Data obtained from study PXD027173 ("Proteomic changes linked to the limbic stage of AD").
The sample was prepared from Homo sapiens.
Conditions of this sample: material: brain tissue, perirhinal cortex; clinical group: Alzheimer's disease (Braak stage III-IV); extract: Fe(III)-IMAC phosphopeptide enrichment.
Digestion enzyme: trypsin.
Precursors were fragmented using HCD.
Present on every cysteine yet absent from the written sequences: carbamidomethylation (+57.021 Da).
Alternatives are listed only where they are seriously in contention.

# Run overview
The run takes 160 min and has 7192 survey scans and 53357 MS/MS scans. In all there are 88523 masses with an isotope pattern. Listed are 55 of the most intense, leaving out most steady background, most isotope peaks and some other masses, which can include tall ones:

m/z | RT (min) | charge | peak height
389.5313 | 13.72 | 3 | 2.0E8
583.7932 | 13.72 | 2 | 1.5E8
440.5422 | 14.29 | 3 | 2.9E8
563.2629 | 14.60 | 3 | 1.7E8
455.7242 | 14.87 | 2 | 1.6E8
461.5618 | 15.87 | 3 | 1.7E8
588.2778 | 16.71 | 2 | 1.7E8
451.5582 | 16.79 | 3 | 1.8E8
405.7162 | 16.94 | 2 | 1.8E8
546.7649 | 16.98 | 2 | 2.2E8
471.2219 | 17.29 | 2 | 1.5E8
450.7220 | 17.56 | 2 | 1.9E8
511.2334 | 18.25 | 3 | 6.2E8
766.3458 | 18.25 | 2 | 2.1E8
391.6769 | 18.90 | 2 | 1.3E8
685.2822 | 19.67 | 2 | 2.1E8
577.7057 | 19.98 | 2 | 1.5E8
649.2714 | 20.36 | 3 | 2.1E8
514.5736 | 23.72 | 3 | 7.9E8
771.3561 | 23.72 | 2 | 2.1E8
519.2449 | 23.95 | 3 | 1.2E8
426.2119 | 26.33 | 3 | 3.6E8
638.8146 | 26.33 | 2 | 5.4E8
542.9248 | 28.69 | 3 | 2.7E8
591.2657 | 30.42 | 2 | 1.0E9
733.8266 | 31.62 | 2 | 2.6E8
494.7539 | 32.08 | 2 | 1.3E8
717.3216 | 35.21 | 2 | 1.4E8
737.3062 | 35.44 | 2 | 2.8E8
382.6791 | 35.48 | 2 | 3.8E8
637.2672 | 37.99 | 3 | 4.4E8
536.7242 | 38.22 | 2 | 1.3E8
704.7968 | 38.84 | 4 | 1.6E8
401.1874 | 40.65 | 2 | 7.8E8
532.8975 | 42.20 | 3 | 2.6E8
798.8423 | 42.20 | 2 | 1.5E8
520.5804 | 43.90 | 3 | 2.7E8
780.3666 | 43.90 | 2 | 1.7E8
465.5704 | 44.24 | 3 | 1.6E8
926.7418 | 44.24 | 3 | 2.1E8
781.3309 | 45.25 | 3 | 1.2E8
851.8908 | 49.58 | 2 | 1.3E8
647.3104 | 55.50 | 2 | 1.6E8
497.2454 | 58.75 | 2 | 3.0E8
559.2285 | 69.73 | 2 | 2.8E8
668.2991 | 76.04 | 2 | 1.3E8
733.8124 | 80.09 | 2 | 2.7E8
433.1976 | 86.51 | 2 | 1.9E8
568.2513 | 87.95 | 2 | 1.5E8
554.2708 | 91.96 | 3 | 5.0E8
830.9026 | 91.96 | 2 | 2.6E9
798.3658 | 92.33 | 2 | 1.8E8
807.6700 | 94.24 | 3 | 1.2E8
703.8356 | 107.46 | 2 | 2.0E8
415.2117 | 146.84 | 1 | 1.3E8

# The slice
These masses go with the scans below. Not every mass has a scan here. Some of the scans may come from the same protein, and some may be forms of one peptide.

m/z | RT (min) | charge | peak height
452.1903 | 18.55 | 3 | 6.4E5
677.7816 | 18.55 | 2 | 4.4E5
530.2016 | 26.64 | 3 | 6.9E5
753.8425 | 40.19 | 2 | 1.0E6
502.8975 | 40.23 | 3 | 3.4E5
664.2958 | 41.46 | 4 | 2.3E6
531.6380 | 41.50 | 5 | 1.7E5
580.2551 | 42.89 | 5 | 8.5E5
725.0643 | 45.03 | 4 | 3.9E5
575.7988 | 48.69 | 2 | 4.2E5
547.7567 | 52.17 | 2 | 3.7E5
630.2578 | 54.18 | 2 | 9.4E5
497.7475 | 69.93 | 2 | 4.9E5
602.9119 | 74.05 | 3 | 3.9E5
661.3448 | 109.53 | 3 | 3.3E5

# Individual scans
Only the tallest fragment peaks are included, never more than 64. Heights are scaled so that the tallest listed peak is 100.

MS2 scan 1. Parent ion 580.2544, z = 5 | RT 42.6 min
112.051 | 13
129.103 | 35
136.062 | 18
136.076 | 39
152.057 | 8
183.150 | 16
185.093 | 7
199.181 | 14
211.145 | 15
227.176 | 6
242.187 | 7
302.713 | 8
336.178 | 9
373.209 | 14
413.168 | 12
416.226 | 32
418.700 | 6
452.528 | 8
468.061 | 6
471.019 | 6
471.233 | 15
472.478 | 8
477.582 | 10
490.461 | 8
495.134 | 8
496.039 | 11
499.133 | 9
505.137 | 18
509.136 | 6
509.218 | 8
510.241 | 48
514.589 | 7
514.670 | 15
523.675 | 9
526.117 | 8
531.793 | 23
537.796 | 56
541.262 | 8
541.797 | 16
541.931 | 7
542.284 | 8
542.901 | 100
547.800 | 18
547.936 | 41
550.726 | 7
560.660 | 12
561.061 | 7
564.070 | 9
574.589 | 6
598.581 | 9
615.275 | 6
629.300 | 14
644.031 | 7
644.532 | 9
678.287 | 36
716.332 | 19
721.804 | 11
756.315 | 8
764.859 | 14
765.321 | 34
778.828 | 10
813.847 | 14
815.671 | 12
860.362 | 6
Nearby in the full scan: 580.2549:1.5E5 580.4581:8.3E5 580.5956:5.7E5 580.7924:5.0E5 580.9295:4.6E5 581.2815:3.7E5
Fragment annotation:
y6 756.315
y10^2 615.275
b2 227.176
y13-98^2 778.828
y14-98^2 860.362
a2 199.181
parent-98^5 560.660
imm(Y) 136.076
Hits:
- LLKPGEEPSEYT(+79.97)DEEDTKDHNKQD - 0.45
- LLKPGEEPSEY(+79.97)TDEEDTKDHNKQD - 0.05
Protein: Membrane-associated progesterone receptor component 2 (PGRMC2, O15173), if the peptide is right

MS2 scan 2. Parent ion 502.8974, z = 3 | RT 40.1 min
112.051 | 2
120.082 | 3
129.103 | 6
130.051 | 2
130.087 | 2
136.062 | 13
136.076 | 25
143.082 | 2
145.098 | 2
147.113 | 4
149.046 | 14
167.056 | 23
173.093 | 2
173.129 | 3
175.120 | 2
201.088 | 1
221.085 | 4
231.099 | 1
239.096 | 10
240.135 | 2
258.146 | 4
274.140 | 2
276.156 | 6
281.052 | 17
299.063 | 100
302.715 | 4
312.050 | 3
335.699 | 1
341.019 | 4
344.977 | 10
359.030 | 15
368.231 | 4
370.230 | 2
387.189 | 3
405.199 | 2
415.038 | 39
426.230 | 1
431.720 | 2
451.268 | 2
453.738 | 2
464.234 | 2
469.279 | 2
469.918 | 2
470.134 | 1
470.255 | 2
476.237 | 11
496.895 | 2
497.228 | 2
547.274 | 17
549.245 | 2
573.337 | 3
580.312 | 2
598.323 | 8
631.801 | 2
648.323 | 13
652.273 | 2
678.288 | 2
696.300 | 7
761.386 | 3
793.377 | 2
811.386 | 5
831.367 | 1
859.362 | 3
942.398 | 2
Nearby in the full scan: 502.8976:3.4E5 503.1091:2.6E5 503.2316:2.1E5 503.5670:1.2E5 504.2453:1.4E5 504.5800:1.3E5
Fragment annotation:
y1 147.113
y2 276.156
y3 405.199
y4 476.237
y5 547.274
y5^2 274.140
y6 648.323
y7 811.386
b6 696.300
b7 859.362
y1-18 129.103
y1-17 130.087
y2-18 258.146
y3-18 387.189
y7-18 793.377
y11-18^2 652.273
b4-98 368.231
b5-98 469.279
b5-18 549.245
b6-98 598.323
b6-18 678.288
b7-98 761.386
b8-18 942.398
b8-98^2 431.720
b12-98^2 631.801
a7 831.367
parent-18^3 496.895
imm(Y) 136.076
parent-18^3 isotope 497.228
Hits:
- KGS(+79.97)ITEYTAAEEK - 0.95
Protein: BCL2/adenovirus E1B 19 kDa protein-interacting protein 2 (BNIP2, Q12982)

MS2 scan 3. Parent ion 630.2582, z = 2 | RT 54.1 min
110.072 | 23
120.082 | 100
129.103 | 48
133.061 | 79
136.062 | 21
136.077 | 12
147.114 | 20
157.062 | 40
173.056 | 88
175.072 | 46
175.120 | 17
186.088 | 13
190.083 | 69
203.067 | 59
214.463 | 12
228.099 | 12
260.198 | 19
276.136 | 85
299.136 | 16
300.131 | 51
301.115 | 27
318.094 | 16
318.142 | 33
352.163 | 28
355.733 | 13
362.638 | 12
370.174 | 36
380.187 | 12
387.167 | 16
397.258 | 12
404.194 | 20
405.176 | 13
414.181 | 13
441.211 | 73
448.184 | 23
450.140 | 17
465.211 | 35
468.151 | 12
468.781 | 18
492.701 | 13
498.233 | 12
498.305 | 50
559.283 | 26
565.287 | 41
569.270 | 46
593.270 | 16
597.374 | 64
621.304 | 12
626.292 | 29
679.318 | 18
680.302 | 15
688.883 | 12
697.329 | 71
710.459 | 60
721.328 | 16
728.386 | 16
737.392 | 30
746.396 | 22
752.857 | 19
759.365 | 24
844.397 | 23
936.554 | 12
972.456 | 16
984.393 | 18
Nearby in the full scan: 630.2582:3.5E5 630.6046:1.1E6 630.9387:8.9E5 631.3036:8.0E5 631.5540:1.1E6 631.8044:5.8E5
Fragment annotation:
y1 133.061
y2 190.083
y3 318.142
y4 465.211
y6 593.270
y7 721.328
b5 468.151
y2-17 173.056
y3-18 300.131
y3-17 301.115
y4-17 448.184
b4-98 299.136
b5-98 370.174
b5-18 450.140
b6-98 441.211
b7-98 569.270
b8-98 626.292
b9-98 697.329
b10-98 844.397
b11-98 972.456
int(QG) 186.088
int(FQ) 276.136
int(QGAF) 404.194
imm(F) 120.082
Hits:
- AAS(+79.97)SAAQGAFQGN - 0.60
- AASS(+79.97)AAQGAFQGN - 0.40
Protein: Secretory carrier-associated membrane protein 2 (SCAMP2, O15127)

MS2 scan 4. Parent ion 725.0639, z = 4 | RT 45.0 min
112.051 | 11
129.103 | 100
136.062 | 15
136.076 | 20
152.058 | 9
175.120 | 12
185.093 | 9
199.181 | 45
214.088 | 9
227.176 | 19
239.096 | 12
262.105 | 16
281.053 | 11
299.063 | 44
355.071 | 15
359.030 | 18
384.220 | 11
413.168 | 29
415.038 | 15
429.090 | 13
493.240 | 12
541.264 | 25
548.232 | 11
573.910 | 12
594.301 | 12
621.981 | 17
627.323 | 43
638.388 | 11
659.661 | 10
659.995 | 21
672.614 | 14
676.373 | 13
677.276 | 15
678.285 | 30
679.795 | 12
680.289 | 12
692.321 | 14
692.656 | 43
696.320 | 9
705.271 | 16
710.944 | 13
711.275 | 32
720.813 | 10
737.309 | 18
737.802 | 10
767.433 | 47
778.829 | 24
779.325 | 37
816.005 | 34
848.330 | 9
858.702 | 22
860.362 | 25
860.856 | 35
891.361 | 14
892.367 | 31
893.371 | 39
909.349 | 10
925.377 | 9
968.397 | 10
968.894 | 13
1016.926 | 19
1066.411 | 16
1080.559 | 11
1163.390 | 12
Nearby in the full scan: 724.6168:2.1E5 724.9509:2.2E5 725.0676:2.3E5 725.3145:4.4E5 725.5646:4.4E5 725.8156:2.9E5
Fragment annotation:
y2 262.105
y8^2 493.240
y11^2 679.795
y12^2 737.309
y14^2 909.349
y17^3 710.944
y21^3 848.330
b2 227.176
b6 638.388
b7 767.433
b7^2 384.220
b10 1080.559
y13-98^2 778.829
y14-98^2 860.362
y16-98^2 968.397
y17-98^2 1016.926
a2 199.181
parent-17^4 720.813
int(PGEE) 413.168
imm(Y) 136.076
y17^3 isotope 711.275
y13-98^2 isotope 779.325
y14-98^2 isotope 860.856
y16-98^2 isotope 968.894
Hits:
- LLKPGEEPSEYT(+79.97)DEEDTKDHNKQD - 0.90
Protein: Membrane-associated progesterone receptor component 2 (PGRMC2, O15173)

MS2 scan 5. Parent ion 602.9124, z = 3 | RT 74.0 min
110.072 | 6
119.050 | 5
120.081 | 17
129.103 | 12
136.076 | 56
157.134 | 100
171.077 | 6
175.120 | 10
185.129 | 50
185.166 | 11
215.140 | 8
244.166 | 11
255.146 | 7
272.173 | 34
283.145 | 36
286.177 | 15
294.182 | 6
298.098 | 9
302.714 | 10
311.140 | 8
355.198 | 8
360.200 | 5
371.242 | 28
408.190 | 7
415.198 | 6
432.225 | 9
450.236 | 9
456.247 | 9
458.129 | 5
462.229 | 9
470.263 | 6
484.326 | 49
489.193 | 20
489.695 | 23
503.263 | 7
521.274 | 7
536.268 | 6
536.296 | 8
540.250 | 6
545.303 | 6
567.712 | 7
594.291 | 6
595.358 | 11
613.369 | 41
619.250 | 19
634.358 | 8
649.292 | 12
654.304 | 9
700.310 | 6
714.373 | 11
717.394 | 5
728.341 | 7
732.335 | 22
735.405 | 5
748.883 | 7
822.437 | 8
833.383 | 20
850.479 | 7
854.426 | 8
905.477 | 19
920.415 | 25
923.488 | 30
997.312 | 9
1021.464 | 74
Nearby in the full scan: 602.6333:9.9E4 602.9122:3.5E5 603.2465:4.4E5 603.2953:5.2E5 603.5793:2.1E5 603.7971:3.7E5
Fragment annotation:
y1 175.120
y2 272.173
y3 371.242
y4 484.326
y5 613.369
b2 311.140
y2-17 255.146
y5-18 595.358
y8-18 1021.464
b7-98 997.312
a2 283.145
int(CHC) 458.129
imm(H) 110.072
imm(F) 120.081
imm(Y) 136.076
Hits:
- YFCHCCS(+79.97)VEIVPR - 0.99
Protein: E3 ubiquitin-protein ligase RNF126 (RNF126, Q9BV68)

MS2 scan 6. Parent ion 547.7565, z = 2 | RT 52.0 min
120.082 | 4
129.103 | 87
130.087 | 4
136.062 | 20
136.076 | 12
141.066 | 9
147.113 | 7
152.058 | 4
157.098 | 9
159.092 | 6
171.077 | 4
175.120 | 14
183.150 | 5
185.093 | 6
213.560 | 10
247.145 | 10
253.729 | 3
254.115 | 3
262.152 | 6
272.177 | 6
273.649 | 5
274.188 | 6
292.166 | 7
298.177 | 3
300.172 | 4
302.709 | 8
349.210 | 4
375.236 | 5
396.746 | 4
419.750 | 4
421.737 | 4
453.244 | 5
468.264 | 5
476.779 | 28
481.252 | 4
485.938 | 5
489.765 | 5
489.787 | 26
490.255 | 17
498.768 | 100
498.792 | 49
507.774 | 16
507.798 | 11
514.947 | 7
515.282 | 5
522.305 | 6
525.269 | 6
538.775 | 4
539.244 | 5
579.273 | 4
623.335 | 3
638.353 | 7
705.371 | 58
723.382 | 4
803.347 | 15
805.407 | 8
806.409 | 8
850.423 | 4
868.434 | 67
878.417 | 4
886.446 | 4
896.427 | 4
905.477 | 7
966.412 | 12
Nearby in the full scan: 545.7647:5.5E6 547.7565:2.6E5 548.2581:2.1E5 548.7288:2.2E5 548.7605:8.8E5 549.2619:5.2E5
Fragment annotation:
y1 175.120
y2 262.152
y3 375.236
y4 522.305
y7 803.347
y8 966.412
b2 292.166
y7-98 705.371
y8-98 868.434
parent-98^2 498.768
parent-17^2 539.244
imm(F) 120.082
imm(Y) 136.076
Hits:
- KYGGS(+79.97)FLSR - 0.99
Protein: IQ motif and SEC7 domain-containing protein 2 (IQSEC2, Q5JU85)

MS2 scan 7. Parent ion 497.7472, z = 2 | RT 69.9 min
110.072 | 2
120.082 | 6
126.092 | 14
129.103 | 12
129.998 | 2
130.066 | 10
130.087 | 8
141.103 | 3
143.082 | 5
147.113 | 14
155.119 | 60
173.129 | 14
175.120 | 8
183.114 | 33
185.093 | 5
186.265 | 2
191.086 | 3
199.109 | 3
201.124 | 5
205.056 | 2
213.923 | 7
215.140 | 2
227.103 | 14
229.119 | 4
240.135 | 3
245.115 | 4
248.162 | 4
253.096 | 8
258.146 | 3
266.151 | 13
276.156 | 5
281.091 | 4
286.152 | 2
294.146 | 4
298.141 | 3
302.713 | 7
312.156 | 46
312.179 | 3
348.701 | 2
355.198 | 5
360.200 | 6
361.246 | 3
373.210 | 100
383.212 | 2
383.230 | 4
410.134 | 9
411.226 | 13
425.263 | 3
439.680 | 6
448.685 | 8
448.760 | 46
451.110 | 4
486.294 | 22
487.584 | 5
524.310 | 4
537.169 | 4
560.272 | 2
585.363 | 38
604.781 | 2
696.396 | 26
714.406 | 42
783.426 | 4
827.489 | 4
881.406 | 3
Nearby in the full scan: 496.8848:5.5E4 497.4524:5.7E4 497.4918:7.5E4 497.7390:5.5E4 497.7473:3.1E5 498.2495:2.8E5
Fragment annotation:
y1 147.113
y2 276.156
y3 373.210
y4 486.294
y5 585.363
y6 714.406
y7 827.489
b2 281.091
b3 410.134
y1-18 129.103
y1-17 130.087
y2-18 258.146
y3-18 355.198
y6-18 696.396
y6-18^2 348.701
b2-98 183.114
b3-98 312.156
b4-98 411.226
b5-98 524.310
a2 253.096
parent-98^2 448.760
int(PE-28) 199.109
int(EV-28) 201.124
int(PE) 227.103
int(EV) 229.119
Hits:
- S(+79.97)LEVIPEK - 0.99
Protein: Inactive phospholipase C-like protein 2 (PLCL2, Q9UPR0)

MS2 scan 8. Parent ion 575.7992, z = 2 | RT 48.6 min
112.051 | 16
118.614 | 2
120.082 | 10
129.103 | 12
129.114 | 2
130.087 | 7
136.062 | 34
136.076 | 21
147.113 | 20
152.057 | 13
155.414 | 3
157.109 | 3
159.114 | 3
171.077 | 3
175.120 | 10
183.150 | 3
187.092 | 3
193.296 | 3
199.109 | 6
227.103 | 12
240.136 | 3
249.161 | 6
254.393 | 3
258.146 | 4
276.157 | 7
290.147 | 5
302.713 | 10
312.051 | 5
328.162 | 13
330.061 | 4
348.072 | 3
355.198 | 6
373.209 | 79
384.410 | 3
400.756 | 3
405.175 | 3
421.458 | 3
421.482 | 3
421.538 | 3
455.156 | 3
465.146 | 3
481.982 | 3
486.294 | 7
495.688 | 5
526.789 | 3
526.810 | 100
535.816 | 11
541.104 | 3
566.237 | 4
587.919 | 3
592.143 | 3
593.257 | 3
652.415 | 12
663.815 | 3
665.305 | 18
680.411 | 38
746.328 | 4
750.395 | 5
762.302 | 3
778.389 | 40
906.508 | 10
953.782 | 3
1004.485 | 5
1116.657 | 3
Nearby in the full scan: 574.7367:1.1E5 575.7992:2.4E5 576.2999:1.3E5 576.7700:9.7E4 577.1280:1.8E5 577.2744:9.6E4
Relative to scan 7, the neutral mass is about 156.10 Da heavier. The peaks in common include scan 7's y1, y2, y3 and y4. Moved by the same mass: that scan's b3 to 566.237 (b4 here).
Fragment annotation:
y1 147.113
y2 276.157
y3 373.209
y4 486.294
b4 566.237
b5 665.305
b6 778.389
b8 1004.485
y1-18 129.103
y1-17 130.087
y2-18 258.146
y3-18 355.198
b6-98 680.411
b8-98 906.508
a1 129.114
a6 750.395
parent-98^2 526.810
int(PE-28) 199.109
int(PE) 227.103
Hits:
- RS(+79.97)LEVIPEK - 0.99
Protein: Inactive phospholipase C-like protein 2 (PLCL2, Q9UPR0)

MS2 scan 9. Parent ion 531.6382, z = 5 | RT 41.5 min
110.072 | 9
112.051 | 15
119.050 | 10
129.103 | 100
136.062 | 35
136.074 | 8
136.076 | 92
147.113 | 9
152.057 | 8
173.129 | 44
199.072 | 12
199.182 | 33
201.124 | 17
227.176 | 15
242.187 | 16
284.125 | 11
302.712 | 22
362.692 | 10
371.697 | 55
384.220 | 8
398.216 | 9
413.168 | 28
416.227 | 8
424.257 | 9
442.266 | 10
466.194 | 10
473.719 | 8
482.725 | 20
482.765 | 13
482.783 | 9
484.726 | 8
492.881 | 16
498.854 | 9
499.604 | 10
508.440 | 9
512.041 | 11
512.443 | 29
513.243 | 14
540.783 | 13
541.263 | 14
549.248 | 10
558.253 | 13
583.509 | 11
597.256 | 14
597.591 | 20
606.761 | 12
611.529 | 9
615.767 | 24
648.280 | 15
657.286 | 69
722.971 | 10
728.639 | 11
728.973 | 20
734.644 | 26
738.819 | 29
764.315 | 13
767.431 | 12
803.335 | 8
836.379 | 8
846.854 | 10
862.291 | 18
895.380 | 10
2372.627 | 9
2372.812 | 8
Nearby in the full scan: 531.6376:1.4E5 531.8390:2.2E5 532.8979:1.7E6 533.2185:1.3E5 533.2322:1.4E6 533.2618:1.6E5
Relative to scan 4, the neutral mass is about 243.07 Da lighter. The peaks in common include that scan's b2, b7 and b7^2.
Fragment annotation:
y1 147.113
y3 398.216
y4 513.243
b2 227.176
b7 767.431
b7^2 384.220
b10^2 540.783
y1-18 129.103
y6-98^2 362.692
y8-98^2 484.726
y9-98^2 549.248
y10-98^2 606.761
y11-98^2 657.286
y12-98^2 738.819
y13-98^2 803.335
y14-98^2 846.854
y15-98^2 895.380
a2 199.182
parent-98^5 512.041
int(PGE) 284.125
int(PGEE) 413.168
int(PGEEPS) 597.256
imm(H) 110.072
imm(Y) 136.076
Hits:
- LLKPGEEPSEYTDEEDT(+79.97)KDHNK - 0.98
Protein: Membrane-associated progesterone receptor component 2 (PGRMC2, O15173)

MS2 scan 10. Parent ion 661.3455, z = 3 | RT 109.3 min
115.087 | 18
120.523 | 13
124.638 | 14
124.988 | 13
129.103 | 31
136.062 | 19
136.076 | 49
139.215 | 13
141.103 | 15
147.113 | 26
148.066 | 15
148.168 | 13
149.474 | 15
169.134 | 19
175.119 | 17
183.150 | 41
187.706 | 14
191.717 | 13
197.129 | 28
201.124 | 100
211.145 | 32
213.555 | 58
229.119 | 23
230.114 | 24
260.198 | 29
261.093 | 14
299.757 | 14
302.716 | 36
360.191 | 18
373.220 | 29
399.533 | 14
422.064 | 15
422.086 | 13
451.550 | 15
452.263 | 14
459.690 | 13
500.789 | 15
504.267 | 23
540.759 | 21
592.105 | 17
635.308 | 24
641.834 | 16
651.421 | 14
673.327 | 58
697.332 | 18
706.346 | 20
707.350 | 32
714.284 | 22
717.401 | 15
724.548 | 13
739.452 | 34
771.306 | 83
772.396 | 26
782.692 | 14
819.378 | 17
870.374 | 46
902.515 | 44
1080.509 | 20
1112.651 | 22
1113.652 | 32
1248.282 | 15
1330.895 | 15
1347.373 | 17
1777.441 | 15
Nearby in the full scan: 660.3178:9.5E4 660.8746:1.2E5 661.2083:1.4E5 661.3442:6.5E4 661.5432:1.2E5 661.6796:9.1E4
Fragment annotation:
y1 175.119
y3 373.220
y6 714.284
y7 771.306
y8 870.374
y10 1080.509
y10^2 540.759
b7 739.452
b8 902.515
b10 1112.651
y7-98 673.327
y8-98 772.396
int(PVY) 360.191
int(PIFPVY) 717.401
imm(Y) 136.076
Hits:
- GKPIFPVYPLVGSSS(+79.97)PTR - 0.70
- GKPIFPVYPLVGSS(+79.97)SPTR - 0.10
- GKPIFPVYPLVGS(+79.97)SSPTR - 0.10
Protein: Ankyrin repeat domain-containing protein SOWAHB (SOWAHB, A6NEL2)

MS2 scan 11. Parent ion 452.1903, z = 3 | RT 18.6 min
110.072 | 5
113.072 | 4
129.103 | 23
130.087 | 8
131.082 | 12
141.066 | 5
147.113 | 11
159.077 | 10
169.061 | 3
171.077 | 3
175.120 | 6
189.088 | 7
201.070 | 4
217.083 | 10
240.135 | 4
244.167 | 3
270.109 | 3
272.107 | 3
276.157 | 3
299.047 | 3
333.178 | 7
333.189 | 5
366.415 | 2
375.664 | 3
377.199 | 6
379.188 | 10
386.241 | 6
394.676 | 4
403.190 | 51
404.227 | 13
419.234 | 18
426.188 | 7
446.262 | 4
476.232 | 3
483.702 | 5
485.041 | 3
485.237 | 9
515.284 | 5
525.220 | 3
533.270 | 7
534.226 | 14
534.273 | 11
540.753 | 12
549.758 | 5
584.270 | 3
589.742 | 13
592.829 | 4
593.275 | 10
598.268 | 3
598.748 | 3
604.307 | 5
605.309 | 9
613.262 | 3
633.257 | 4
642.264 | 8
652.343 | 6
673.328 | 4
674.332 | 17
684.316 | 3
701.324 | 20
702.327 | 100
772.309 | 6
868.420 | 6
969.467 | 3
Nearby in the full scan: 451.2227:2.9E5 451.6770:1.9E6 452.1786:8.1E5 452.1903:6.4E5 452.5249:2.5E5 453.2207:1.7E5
Fragment annotation:
y1 147.113
y2 276.157
y3 333.178
y4 446.262
y5 613.262
y6^2 375.664
y7^2 426.188
y8^2 483.702
y9^2 534.226
y10^2 598.748
y11^2 642.264
b2 159.077
y1-18 129.103
y1-17 130.087
y5-98 515.284
y6-98 652.343
y7-98^2 377.199
y8-98 868.420
y9-98 969.467
y9-98^2 485.237
y9-18^2 525.220
y10-98^2 549.758
y10-18^2 589.742
y11-98^2 593.275
y11-18^2 633.257
b2-18 141.066
b3-18 270.109
a2 131.082
imm(H) 110.072
Hits:
- ASETDTHS(+79.97)IGEK - 0.99
Protein: BCL2/adenovirus E1B 19 kDa protein-interacting protein 3 (BNIP3, Q12983)

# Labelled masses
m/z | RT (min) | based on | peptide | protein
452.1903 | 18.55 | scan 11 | ASETDTHS(+79.97)IGEK | BNIP3
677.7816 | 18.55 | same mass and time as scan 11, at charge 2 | ASETDTHS(+79.97)IGEK | BNIP3
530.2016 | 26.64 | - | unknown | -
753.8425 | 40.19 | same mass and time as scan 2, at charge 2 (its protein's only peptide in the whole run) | KGS(+79.97)ITEYTAAEEK | BNIP2 (rests on one peptide)
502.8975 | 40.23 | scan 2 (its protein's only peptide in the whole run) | KGS(+79.97)ITEYTAAEEK | BNIP2 (rests on one peptide)
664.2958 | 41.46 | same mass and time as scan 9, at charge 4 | LLKPGEEPSEYTDEEDT(+79.97)KDHNK | PGRMC2
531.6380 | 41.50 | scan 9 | LLKPGEEPSEYTDEEDT(+79.97)KDHNK | PGRMC2
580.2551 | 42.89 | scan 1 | LLKPGEEPSEYT(+79.97)DEEDTKDHNKQD (only a guess) | PGRMC2, if the peptide is right
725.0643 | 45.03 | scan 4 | LLKPGEEPSEYT(+79.97)DEEDTKDHNKQD | PGRMC2
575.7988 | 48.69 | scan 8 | RS(+79.97)LEVIPEK | PLCL2
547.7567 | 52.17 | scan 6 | KYGGS(+79.97)FLSR | IQSEC2
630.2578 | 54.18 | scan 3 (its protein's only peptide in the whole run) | AAS(+79.97)SAAQGAFQGN (site uncertain) | SCAMP2 (rests on one peptide)
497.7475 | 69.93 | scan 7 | S(+79.97)LEVIPEK | PLCL2
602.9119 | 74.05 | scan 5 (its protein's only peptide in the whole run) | YFCHCCS(+79.97)VEIVPR | RNF126 (rests on one peptide)
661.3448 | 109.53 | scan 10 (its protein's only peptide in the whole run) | GKPIFPVYPLVGSSS(+79.97)PTR (site uncertain) | SOWAHB (rests on one peptide)

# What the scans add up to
- Scans 4 and 9: 2 peptides of Membrane-associated progesterone receptor component 2 (PGRMC2, O15173). These scans cover residues 200-223 of its 223 residues. Scan 1 may belong here too.
- Scans 7 and 8: 2 peptides of Inactive phospholipase C-like protein 2 (PLCL2, Q9UPR0). These scans cover residues 1112-1120 of its 1127 residues.